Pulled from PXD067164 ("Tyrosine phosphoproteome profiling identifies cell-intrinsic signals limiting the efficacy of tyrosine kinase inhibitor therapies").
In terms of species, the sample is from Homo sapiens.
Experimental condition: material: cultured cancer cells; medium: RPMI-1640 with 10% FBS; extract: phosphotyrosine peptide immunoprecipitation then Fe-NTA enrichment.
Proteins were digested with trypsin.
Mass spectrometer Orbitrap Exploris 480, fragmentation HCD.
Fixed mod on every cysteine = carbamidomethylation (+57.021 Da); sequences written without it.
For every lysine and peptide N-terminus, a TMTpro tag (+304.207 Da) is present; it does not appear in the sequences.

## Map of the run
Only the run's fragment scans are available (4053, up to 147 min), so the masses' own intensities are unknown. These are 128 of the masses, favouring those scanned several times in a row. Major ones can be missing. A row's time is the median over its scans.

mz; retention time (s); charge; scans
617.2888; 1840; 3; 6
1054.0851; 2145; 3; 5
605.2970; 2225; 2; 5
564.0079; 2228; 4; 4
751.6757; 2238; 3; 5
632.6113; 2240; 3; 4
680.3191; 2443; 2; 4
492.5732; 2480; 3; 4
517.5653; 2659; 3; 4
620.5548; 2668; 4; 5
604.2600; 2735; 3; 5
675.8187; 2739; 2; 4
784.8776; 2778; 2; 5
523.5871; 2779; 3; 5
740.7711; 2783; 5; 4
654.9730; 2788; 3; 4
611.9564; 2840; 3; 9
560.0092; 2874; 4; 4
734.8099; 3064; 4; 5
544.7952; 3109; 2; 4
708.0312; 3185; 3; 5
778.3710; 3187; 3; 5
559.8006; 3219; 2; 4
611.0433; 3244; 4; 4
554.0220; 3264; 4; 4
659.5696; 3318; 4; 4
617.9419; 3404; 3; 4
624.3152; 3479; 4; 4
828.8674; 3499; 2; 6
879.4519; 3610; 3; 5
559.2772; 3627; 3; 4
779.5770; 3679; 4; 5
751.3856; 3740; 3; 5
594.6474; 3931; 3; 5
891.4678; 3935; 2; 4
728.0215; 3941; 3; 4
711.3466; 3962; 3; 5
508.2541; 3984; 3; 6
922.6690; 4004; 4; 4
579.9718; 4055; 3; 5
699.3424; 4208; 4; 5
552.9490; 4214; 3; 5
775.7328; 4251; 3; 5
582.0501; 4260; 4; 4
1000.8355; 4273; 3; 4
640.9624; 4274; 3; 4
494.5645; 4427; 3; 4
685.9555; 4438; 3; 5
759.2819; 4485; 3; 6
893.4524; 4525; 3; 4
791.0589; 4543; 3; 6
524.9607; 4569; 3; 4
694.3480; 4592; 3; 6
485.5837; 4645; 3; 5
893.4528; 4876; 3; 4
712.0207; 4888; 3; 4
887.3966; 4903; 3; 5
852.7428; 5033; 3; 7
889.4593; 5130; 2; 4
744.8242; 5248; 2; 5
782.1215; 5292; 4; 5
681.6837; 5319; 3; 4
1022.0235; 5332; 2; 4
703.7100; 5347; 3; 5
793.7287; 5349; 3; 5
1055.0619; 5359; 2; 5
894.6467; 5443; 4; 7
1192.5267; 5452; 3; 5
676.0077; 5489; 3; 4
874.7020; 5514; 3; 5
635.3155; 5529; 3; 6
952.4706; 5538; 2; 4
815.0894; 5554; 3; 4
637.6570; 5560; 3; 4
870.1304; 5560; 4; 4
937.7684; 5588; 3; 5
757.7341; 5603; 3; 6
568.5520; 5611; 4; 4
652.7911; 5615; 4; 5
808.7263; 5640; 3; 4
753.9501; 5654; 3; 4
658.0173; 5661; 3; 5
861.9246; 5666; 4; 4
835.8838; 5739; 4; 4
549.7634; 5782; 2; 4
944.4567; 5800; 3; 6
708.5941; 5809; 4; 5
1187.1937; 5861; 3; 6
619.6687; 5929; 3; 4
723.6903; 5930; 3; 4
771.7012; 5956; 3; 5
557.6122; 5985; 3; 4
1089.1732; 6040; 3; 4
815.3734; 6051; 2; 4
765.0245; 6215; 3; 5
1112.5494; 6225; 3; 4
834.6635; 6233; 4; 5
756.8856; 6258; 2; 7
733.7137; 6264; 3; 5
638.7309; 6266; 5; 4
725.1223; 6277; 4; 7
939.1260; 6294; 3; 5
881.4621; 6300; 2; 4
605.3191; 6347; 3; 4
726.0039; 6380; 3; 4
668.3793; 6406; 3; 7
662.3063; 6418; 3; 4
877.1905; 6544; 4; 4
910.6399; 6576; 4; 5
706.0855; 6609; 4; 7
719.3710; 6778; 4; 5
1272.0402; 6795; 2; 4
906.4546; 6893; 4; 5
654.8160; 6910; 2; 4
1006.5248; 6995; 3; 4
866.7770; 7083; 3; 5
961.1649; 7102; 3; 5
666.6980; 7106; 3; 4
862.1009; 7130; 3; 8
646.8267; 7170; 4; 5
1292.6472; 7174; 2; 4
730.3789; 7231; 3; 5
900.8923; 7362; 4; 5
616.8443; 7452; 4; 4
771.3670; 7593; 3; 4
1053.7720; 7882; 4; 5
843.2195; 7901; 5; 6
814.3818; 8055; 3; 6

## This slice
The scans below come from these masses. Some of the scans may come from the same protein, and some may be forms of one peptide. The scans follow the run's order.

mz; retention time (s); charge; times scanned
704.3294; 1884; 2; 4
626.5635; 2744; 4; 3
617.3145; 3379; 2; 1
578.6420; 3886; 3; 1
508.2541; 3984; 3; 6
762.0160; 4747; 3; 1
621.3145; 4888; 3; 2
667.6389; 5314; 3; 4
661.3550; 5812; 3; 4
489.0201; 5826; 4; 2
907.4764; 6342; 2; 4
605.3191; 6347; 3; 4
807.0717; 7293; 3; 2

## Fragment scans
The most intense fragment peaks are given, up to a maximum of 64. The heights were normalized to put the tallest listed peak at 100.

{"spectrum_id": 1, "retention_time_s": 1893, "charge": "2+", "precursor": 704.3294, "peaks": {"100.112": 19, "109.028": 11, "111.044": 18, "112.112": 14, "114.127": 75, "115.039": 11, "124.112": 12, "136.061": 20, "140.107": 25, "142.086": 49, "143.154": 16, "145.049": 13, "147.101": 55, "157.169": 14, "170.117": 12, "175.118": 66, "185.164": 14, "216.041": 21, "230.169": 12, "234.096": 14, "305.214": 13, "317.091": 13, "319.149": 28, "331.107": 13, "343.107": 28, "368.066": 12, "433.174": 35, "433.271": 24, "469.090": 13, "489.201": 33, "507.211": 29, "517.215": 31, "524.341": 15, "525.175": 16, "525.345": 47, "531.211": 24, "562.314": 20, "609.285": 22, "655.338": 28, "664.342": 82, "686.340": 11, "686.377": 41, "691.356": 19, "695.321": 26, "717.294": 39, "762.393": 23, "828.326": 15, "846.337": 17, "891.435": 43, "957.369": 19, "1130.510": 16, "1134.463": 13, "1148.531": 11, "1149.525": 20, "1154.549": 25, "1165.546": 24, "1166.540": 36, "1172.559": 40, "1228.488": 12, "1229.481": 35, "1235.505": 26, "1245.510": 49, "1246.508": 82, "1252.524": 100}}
Matched peaks: 175.118 is y1, 517.215 is y3, 717.294 is y5, 846.337 is y6, 433.271 is b1, 562.314 is b2, 691.356 is b3, 762.393 is b4, 891.435 is b5, 1134.463 is b6, 828.326 is y6-H2O, 957.369 is y7-H2O, 655.338 is precursor-H3PO4^2, 695.321 is precursor-H2O^2, 216.041 is immonium Y(ph), 305.214 is intact tag
ID: QEEAEY(ph)VR
Reliability: secure
Protein: Adapter molecule crk (CRK, P46108)

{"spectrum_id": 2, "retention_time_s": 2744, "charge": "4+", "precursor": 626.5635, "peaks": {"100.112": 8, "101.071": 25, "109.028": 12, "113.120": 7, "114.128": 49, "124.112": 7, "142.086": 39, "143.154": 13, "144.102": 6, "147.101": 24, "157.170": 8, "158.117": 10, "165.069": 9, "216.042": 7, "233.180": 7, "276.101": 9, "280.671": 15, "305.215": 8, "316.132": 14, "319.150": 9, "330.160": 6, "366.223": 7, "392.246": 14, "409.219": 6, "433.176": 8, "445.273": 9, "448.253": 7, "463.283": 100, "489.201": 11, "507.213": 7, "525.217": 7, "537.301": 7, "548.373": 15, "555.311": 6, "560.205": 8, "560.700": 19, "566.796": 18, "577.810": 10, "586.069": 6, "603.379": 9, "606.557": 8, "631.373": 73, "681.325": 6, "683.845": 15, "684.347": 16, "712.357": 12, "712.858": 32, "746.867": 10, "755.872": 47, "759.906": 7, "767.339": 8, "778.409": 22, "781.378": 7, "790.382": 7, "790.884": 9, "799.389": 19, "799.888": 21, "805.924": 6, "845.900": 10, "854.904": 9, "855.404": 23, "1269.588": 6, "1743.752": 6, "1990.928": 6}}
Matched peaks: 548.373 is y2, 566.796 is y6^2, 683.845 is y8^2, 712.357 is y9^2, 755.872 is y10^2, 799.389 is y11^2, 392.246 is b1, 463.283 is b2, 631.373 is b4, 778.409 is b5, 746.867 is y10-H2O^2, 790.382 is y11-H2O^2, 854.904 is y12-NH3^2, 445.273 is b2-H2O, 603.379 is a4, 316.132 is PAM(ox) internal, 101.071 is immonium Q, 216.042 is immonium Y(ph), 305.215 is intact tag, 684.347 is y8^2 iso1, 790.884 is y11-H2O^2 iso1, 799.888 is y11^2 iso1
ID: SAPAM(ox)QSSGSFNY(ph)ARPK
Reliability: secure
Protein: Palladin (PALLD, Q8WX93)

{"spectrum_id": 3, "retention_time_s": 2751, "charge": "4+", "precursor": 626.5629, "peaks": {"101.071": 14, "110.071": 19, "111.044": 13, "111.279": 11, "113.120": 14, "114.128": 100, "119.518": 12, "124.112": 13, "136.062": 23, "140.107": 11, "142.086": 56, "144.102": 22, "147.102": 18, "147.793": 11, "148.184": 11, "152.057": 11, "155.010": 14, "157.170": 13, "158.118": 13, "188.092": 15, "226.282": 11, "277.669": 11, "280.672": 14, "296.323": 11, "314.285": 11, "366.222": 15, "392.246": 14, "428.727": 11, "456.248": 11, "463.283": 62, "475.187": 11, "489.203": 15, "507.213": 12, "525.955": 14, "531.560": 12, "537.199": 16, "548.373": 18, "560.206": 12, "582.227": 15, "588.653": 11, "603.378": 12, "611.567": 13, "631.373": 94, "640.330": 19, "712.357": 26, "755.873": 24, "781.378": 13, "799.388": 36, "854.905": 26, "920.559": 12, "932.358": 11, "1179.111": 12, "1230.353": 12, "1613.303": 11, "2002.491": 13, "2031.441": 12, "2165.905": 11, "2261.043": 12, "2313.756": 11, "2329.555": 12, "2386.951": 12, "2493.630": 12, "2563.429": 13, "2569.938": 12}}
Same precursor as scan 2 and at about the same time. Recurring here: that scan's b1, b2, b4, y2, y9^2, y10^2 and y11^2.
Matched peaks: 548.373 is y2, 640.330 is y7^2, 712.357 is y9^2, 755.873 is y10^2, 799.388 is y11^2, 392.246 is b1, 463.283 is b2, 631.373 is b4, 854.905 is y12-NH3^2, 603.378 is a4, 101.071 is immonium Q
ID: SAPAM(ox)QSSGSFNY(ph)ARPK
Reliability: secure
Protein: Palladin (PALLD, Q8WX93)

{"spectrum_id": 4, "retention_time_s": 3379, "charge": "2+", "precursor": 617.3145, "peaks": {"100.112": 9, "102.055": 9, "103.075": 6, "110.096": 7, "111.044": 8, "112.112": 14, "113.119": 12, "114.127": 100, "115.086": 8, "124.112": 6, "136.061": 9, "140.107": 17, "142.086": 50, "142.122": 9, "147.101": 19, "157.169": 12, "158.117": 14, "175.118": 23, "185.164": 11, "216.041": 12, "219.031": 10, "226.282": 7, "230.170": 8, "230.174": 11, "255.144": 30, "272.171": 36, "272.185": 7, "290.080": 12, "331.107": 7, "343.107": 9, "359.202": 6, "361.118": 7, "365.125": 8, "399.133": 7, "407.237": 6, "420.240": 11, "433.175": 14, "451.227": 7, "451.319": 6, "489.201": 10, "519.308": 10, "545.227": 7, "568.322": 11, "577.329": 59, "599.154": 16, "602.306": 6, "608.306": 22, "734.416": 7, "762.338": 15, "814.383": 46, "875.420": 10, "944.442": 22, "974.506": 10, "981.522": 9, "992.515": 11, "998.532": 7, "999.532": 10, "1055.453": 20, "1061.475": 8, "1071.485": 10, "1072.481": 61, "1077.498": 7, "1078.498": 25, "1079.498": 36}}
Matched peaks: 175.118 is y1, 272.171 is y2, 359.202 is y3, 814.383 is y6, 420.240 is b1, 519.308 is b2, 762.338 is b3, 875.420 is b4, 255.144 is y2-NH3, 944.442 is b5-H2O, 568.322 is precursor-H3PO4^2, 608.306 is precursor-H2O^2, 216.041 is immonium Y(ph)
ID: DVY(ph)LSPR
Reliability: secure
Protein: RNA-binding motif protein, X chromosome (RBMX, P38159) (or a close relative)

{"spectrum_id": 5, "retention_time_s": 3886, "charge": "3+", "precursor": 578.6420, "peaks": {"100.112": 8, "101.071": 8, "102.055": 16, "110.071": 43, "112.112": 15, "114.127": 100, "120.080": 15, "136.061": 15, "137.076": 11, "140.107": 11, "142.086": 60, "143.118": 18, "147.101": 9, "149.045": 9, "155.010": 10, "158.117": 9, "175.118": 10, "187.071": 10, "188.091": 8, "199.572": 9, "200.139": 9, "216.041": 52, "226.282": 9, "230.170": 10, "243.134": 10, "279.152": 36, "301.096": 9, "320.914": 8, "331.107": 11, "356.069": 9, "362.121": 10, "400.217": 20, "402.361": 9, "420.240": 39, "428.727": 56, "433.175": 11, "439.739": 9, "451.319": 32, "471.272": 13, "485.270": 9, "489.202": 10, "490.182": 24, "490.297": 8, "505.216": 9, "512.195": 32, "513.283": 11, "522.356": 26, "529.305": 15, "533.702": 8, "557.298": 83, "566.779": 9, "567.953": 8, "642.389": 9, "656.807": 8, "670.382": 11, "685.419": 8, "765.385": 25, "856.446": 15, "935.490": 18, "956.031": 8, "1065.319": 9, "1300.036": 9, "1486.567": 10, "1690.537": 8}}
Matched peaks: 451.319 is y1, 522.356 is y2, 765.385 is y3, 439.739 is y4^2, 935.490 is y5, 420.240 is b1, 557.298 is b2, 279.152 is b2^2, 670.382 is b3, 400.217 is b4^2, 856.446 is b5, 428.727 is b5^2, 485.270 is b6^2, 529.305 is a2, 642.389 is a3, 102.055 is immonium E, 110.071 is immonium H, 216.041 is immonium Y(ph)
ID: DHLEGLY(ph)AK
Reliability: secure
Protein: Partitioning defective 3 homolog B (PARD3B, Q8TEW8)

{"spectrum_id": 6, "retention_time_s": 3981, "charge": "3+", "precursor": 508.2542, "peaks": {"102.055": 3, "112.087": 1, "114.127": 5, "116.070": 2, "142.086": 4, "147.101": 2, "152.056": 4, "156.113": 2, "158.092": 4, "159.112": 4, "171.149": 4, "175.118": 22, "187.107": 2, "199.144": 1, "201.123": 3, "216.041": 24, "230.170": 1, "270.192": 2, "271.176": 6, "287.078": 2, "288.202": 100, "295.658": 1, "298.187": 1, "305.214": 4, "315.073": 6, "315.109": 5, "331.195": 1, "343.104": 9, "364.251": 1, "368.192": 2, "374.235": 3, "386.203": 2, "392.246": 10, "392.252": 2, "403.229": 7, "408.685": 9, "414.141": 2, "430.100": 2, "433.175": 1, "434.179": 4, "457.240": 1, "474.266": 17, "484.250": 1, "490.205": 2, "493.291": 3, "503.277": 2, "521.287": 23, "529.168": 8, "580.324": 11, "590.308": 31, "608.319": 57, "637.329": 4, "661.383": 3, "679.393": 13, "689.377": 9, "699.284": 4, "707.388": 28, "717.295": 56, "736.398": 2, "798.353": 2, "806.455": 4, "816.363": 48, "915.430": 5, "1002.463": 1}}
Matched peaks: 175.118 is y1, 288.202 is y2, 403.229 is y3, 474.266 is y4, 717.295 is y5, 816.363 is y6, 408.685 is y6^2, 915.430 is y7, 1002.463 is y8, 392.246 is b1, 521.287 is b2, 608.319 is b3, 707.388 is b4, 806.455 is b5, 158.092 is y1-NH3, 270.192 is y2-H2O, 271.176 is y2-NH3, 386.203 is y3-NH3, 457.240 is y4-NH3, 699.284 is y5-H2O, 798.353 is y6-H2O, 503.277 is b2-H2O, 590.308 is b3-H2O, 689.377 is b4-H2O, 364.251 is a1, 493.291 is a2, 580.324 is a3, 679.393 is a4, 159.112 is SV-CO internal, 171.149 is VV-CO internal, 187.107 is SV internal, 199.144 is VV internal, 287.078 is Y(ph)A-CO internal, 315.073 is Y(ph)A internal, 315.109 is VY(ph)-CO internal, 343.104 is VY(ph) internal, 414.141 is VY(ph)A internal, 430.100 is Y(ph)AD internal, 529.168 is VY(ph)AD internal, 102.055 is immonium E, 112.087 is immonium R-NH3, 216.041 is immonium Y(ph), 305.214 is intact tag
ID: SESVVY(ph)ADIR
Reliability: secure
Protein: Myelin protein zero-like protein 1 (MPZL1, O95297)

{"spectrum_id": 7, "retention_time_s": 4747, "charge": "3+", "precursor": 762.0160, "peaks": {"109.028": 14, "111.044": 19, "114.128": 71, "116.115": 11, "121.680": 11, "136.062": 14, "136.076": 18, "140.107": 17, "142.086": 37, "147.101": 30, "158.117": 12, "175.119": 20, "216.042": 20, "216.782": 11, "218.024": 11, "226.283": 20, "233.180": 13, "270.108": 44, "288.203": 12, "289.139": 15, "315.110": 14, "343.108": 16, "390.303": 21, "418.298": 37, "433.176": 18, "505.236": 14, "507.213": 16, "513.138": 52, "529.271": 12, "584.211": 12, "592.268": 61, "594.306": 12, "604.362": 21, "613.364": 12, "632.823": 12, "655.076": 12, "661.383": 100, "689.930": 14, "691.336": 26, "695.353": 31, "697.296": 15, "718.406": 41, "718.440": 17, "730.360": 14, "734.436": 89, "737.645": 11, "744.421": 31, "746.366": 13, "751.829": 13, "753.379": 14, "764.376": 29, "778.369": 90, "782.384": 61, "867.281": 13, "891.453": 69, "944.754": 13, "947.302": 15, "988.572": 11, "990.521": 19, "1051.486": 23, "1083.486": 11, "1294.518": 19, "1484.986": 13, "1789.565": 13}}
Matched peaks: 175.119 is y1, 505.236 is y4, 592.268 is y5, 691.336 is y6, 778.369 is y7, 891.453 is y8, 990.521 is y9, 751.829 is y13^2, 594.306 is b3, 695.353 is b4, 782.384 is b5, 1051.486 is b8, 1294.518 is b9, 764.376 is b5-H2O, 270.108 is PGD internal, 513.138 is PGDY(ph) internal, 136.076 is immonium Y, 216.042 is immonium Y(ph)
ID: DSSTSPGDY(ph)VLSVSENSR
Reliability: secure
Protein: Adapter molecule crk (CRK, P46108)

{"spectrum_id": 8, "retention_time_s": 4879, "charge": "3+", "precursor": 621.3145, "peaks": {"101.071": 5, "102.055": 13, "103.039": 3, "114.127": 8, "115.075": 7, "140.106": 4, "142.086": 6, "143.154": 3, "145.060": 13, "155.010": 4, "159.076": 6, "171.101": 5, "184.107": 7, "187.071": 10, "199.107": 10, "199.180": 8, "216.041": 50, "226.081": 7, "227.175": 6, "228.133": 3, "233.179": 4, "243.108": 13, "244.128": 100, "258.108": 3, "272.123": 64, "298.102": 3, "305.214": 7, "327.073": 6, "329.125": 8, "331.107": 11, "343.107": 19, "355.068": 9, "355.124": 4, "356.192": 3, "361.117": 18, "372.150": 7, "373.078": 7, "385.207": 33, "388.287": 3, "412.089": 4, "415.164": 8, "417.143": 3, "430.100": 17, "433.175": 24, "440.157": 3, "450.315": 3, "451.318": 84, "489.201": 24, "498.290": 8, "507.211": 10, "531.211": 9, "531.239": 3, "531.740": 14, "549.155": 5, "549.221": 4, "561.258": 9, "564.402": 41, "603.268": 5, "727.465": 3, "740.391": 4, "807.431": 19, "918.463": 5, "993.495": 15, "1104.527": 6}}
Matched peaks: no assignments
ID: no reliable match

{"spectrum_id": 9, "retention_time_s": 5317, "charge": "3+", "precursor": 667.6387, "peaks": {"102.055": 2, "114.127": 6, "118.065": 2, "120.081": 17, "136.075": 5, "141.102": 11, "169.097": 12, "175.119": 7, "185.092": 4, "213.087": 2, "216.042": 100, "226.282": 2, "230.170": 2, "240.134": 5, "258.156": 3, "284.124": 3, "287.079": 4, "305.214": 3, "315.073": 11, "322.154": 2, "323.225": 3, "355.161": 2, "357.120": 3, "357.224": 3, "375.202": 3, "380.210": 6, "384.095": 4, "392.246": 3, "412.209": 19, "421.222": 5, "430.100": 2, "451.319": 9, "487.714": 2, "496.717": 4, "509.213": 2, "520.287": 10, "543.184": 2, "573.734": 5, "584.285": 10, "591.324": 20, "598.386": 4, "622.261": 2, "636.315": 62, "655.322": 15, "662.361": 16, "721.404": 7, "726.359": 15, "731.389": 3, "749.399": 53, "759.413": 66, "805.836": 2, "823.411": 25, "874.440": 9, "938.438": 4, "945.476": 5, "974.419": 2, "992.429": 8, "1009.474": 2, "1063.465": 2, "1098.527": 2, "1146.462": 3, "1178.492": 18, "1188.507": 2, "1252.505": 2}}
Matched peaks: 175.119 is y1, 322.154 is y2, 421.222 is y3, 584.285 is y4, 655.322 is y5, 726.359 is y6, 823.411 is y7, 412.209 is y7^2, 938.438 is y8, 1009.474 is y9, 1252.505 is y10, 392.246 is b1, 636.315 is b3, 749.399 is b4, 992.429 is b5, 1063.465 is b6, 1178.492 is b7, 258.156 is y2-CH4SO, 357.224 is y3-CH4SO, 520.287 is y4-CH4SO, 591.324 is y5-CH4SO, 662.361 is y6-CH4SO, 759.413 is y7-CH4SO, 380.210 is y7-CH4SO^2, 874.440 is y8-CH4SO, 945.476 is y9-CH4SO, 1188.507 is y10-CH4SO, 731.389 is b4-H2O, 974.419 is b5-H2O, 721.404 is a4, 141.102 is PA-CO internal, 169.097 is PA internal, 185.092 is DP-CO internal, 213.087 is DP internal, 240.134 is PAA internal, 284.124 is ADP internal, 287.079 is Y(ph)A-CO internal, 315.073 is Y(ph)A internal, 355.161 is ADPA internal, 357.120 is IY(ph) internal, 430.100 is Y(ph)AD internal, 543.184 is DIY(ph)A internal, 102.055 is immonium E, 136.075 is immonium Y, 216.042 is immonium Y(ph), 305.214 is intact tag
ID: SEDIY(ph)ADPAAYVM(ox)R
Reliability: secure
Protein: Pleckstrin homology domain-containing family A member 6 (PLEKHA6, Q9Y2H5)

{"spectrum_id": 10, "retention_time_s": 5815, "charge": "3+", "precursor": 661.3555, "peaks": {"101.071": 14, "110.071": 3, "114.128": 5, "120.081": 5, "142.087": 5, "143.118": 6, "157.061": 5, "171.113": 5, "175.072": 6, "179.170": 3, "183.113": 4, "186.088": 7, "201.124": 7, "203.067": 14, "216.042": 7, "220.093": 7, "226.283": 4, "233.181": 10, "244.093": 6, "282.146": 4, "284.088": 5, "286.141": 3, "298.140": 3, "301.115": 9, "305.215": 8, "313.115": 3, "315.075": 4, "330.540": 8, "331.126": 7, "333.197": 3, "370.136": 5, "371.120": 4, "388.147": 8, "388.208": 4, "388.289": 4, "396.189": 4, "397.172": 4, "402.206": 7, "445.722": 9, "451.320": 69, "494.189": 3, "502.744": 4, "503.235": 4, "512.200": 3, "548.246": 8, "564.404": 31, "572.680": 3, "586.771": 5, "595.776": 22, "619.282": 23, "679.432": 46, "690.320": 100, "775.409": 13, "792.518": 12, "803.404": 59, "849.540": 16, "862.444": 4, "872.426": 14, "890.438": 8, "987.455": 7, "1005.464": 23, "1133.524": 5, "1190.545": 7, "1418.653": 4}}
Matched peaks: 451.320 is y1, 564.404 is y2, 679.432 is y3, 792.518 is y4, 849.540 is y5, 548.246 is b1, 619.282 is b2, 690.320 is b3, 803.404 is b4, 890.438 is b5, 1005.464 is b6, 1133.524 is b7, 1190.545 is b8, 1418.653 is b10, 872.426 is b5-H2O, 987.455 is b6-H2O, 775.409 is a4, 862.444 is a5, 143.118 is GL-CO internal, 171.113 is GL internal, 175.072 is SD-CO internal, 183.113 is LS-H2O internal, 186.088 is QG internal, 201.124 is LS internal, 203.067 is SD internal, 244.093 is DQ internal, 286.141 is GLD internal, 301.115 is DQG internal, 313.115 is SDQ-H2O internal, 331.126 is SDQ internal, 388.147 is SDQG internal, 101.071 is immonium Q, 216.042 is immonium Y(ph), 305.215 is intact tag
ID: Y(ph)AALSDQGLDIK
Reliability: secure
Protein: Palladin (PALLD, Q8WX93)

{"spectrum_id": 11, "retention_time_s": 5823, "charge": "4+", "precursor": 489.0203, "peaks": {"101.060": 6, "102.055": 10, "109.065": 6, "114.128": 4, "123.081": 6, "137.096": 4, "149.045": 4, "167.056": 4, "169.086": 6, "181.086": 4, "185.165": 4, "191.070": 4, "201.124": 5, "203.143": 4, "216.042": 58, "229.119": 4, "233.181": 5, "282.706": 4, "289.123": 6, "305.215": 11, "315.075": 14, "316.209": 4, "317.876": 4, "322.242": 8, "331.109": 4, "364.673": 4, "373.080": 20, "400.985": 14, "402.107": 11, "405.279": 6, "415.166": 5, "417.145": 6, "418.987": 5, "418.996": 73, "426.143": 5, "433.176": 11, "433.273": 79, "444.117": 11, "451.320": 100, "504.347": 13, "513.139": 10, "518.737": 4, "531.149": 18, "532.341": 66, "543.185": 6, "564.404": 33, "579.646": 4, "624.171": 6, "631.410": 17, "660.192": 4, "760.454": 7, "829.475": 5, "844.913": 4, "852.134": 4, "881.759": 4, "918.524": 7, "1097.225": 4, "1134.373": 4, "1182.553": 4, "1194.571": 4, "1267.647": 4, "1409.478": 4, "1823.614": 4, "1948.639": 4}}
Matched peaks: 451.320 is y1, 564.404 is y2, 282.706 is y2^2, 433.273 is b1, 532.341 is b2, 631.410 is b3, 760.454 is b4, 918.524 is b6, 829.475 is b5-H2O, 405.279 is a1, 504.347 is a2, 201.124 is VE-CO internal, 229.119 is VE internal, 315.075 is AY(ph) internal, 373.080 is Y(ph)E internal, 402.107 is SAY(ph) internal, 444.117 is AY(ph)E internal, 531.149 is ESAY(ph) internal, 543.185 is AY(ph)EV internal, 102.055 is immonium E, 216.042 is immonium Y(ph), 305.215 is intact tag
ID: QVVESAY(ph)EVIK
Reliability: secure
Protein: L-lactate dehydrogenase A chain (LDHA, P00338)

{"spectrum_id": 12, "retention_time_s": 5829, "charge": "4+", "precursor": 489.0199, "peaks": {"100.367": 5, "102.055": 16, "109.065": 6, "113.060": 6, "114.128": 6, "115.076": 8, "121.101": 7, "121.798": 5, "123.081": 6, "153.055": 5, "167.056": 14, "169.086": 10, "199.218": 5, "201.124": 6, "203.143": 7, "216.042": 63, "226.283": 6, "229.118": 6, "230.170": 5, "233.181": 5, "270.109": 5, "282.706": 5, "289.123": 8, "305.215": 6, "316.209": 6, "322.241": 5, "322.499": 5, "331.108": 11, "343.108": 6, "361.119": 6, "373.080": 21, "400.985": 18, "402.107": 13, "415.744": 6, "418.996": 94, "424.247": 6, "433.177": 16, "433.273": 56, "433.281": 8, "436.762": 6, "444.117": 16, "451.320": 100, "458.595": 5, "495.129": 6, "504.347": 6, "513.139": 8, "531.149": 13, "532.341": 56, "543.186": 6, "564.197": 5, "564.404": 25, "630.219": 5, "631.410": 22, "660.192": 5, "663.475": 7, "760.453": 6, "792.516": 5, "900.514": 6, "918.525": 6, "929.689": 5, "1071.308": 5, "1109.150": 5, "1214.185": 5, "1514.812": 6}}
The same precursor as scan 11 and at about the same time. Recurring here: scan 11's b1, b2, b3, b4, b6, y1, y2 and y2^2.
Matched peaks: 451.320 is y1, 564.404 is y2, 282.706 is y2^2, 663.475 is y3, 792.516 is y4, 433.273 is b1, 532.341 is b2, 631.410 is b3, 760.453 is b4, 918.525 is b6, 900.514 is b6-H2O, 504.347 is a2, 402.107 is SAY(ph) internal, 444.117 is AY(ph)E internal, 531.149 is ESAY(ph) internal, 543.186 is AY(ph)EV internal, 102.055 is immonium E, 216.042 is immonium Y(ph), 305.215 is intact tag
ID: QVVESAY(ph)EVIK
Reliability: secure
Protein: L-lactate dehydrogenase A chain (LDHA, P00338)

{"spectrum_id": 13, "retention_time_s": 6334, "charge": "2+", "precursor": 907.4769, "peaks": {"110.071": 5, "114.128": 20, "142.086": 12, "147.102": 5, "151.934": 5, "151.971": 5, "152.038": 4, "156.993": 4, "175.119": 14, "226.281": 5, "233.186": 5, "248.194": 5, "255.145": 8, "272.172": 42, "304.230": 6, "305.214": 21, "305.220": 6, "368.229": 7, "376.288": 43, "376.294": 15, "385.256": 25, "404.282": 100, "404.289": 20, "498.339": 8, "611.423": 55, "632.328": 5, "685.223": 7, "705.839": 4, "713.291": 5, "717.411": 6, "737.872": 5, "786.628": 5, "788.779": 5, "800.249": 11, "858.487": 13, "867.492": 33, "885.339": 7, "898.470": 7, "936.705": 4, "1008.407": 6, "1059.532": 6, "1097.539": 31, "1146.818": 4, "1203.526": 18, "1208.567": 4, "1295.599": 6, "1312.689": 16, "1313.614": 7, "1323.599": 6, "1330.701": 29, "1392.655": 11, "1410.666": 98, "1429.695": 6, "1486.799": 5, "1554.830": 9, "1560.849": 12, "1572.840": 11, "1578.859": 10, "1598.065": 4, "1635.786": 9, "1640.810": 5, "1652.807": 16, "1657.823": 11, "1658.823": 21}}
Matched peaks: 175.119 is y1, 272.172 is y2, 385.256 is y3, 498.339 is y4, 611.423 is y5, 1097.539 is y9, 1313.614 is y11, 1410.666 is y12, 705.839 is y12^2, 404.282 is b1, 717.411 is b4, 1203.526 is b8, 1429.695 is b10, 255.145 is y2-NH3, 368.229 is y3-NH3, 1208.567 is y10-H2O, 1295.599 is y11-H2O, 1392.655 is y12-H2O, 376.288 is a1, 858.487 is precursor-H3PO4^2, 898.470 is precursor-H2O^2, 685.223 is PSEGAY(ph) internal, 305.214 is intact tag
ID: VPSEGAY(ph)DIILPR
Reliability: secure
Protein: G-protein coupled receptor family C group 5 member C (GPRC5C, Q9NQ84)

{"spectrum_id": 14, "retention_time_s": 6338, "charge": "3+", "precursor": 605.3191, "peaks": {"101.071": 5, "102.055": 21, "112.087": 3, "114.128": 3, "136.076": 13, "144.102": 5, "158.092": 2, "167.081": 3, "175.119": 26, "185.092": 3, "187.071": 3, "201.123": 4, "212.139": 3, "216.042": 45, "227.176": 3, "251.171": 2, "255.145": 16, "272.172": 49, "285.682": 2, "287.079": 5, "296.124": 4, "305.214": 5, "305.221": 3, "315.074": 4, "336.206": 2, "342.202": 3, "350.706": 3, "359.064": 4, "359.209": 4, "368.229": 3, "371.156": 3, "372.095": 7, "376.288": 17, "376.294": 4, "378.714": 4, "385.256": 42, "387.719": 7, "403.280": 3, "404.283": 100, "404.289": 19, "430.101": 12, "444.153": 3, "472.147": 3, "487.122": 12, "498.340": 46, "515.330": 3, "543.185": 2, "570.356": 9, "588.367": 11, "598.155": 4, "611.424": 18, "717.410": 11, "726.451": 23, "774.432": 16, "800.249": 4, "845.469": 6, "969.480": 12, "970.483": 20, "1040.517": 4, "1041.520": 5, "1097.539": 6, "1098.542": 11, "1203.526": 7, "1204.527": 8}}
The same neutral mass as scan 13, in a different charge state and at about the same time. The peaks in common include scan 13's b4, b8, y1, y2, y3, y4, y5 and y9.
Matched peaks: 175.119 is y1, 272.172 is y2, 385.256 is y3, 498.340 is y4, 611.424 is y5, 726.451 is y6, 969.480 is y7, 1040.517 is y8, 1097.539 is y9, 404.283 is b1, 588.367 is b3, 717.410 is b4, 774.432 is b5, 845.469 is b6, 1203.526 is b8, 158.092 is y1-NH3, 255.145 is y2-NH3, 368.229 is y3-NH3, 570.356 is b3-H2O, 376.288 is a1, 167.081 is PS-H2O internal, 185.092 is PS internal, 187.071 is EG internal, 227.176 is II internal, 287.079 is AY(ph)-CO internal, 315.074 is AY(ph) internal, 342.202 is DII internal, 359.064 is Y(ph)D internal, 371.156 is PSEG internal, 372.095 is GAY(ph) internal, 430.101 is AY(ph)D internal, 472.147 is Y(ph)DI internal, 487.122 is GAY(ph)D internal, 543.185 is AY(ph)DI internal, 102.055 is immonium E, 112.087 is immonium R-NH3, 136.076 is immonium Y, 216.042 is immonium Y(ph), 305.214 is intact tag, 1204.527 is b8 iso1
ID: VPSEGAY(ph)DIILPR
Reliability: secure
Protein: G-protein coupled receptor family C group 5 member C (GPRC5C, Q9NQ84)

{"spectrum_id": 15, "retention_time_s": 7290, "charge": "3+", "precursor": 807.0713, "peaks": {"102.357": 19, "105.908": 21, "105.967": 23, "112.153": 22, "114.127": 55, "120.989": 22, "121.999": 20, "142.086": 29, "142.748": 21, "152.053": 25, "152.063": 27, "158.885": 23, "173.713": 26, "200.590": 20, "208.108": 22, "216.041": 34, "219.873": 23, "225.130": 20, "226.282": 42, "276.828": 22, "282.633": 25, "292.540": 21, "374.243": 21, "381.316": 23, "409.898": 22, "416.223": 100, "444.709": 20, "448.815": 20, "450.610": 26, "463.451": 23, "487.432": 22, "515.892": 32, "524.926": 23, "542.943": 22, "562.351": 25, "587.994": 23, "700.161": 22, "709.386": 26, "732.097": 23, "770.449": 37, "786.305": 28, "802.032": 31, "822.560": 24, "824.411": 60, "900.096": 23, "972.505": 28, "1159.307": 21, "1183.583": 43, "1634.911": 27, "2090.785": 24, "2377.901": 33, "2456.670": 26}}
Matched peaks: 416.223 is y4, 770.449 is y7, 1183.583 is y10, 562.351 is b3, 709.386 is b4, 824.411 is b5, 216.041 is immonium Y(ph)
ID: SIGM(ox)DPSDIY(ph)AVIQIPGSR
Reliability: probable
Protein: Zinc finger CCHC domain-containing protein 3 (ZCCHC3, Q9NUD5)

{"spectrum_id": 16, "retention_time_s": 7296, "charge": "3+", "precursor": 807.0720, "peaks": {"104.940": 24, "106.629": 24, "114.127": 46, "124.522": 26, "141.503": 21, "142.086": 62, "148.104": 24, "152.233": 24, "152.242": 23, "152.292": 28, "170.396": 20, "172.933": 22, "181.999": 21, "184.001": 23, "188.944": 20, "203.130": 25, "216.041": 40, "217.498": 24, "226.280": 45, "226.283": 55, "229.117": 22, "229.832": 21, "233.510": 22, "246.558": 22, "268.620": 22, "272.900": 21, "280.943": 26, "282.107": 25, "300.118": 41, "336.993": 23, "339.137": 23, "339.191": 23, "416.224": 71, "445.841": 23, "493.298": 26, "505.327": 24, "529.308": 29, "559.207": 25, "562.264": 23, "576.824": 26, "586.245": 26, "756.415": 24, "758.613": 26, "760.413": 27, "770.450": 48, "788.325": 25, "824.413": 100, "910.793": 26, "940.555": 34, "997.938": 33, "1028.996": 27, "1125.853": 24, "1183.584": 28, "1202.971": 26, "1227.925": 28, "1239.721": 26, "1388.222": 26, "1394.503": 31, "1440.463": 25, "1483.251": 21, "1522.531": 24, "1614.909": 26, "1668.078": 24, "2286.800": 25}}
Same precursor as scan 15 and at about the same time. Shared peaks include scan 15's b5, y4, y7 and y10.
Matched peaks: 416.224 is y4, 529.308 is y5, 770.450 is y7, 940.555 is y9, 1183.584 is y10, 505.327 is b2, 824.413 is b5, 760.413 is b5-CH4SO, 216.041 is immonium Y(ph)
ID: SIGM(ox)DPSDIY(ph)AVIQIPGSR
Reliability: probable
Protein: Zinc finger CCHC domain-containing protein 3 (ZCCHC3, Q9NUD5)

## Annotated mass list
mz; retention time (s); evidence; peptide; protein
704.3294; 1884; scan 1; QEEAEY(ph)VR; CRK
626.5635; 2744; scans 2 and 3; SAPAM(ox)QSSGSFNY(ph)ARPK; PALLD
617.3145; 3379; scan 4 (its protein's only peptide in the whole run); DVY(ph)LSPR; RBMX (or a close relative) (rests on one peptide)
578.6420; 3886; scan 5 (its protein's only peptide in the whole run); DHLEGLY(ph)AK; PARD3B (rests on one peptide)
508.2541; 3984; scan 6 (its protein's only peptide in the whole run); SESVVY(ph)ADIR; MPZL1 (rests on one peptide)
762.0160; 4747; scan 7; DSSTSPGDY(ph)VLSVSENSR; CRK
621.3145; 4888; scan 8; no label; -
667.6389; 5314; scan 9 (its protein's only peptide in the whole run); SEDIY(ph)ADPAAYVM(ox)R; PLEKHA6 (rests on one peptide)
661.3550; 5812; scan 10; Y(ph)AALSDQGLDIK; PALLD
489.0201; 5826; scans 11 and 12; QVVESAY(ph)EVIK; LDHA
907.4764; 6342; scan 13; VPSEGAY(ph)DIILPR; GPRC5C
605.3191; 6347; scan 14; VPSEGAY(ph)DIILPR; GPRC5C
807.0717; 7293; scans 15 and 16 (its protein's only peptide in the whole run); SIGM(ox)DPSDIY(ph)AVIQIPGSR; ZCCHC3 (rests on one peptide)

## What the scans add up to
- Scans 1 and 7: 2 peptides of Adapter molecule crk (CRK, P46108). These scans cover residues 39-56 and 131-138 of its 304 residues.
- Scans 2, 3 and 10: 2 peptides of Palladin (PALLD, Q8WX93). These scans cover residues 719-735 and 1348-1359 of its 1383 residues.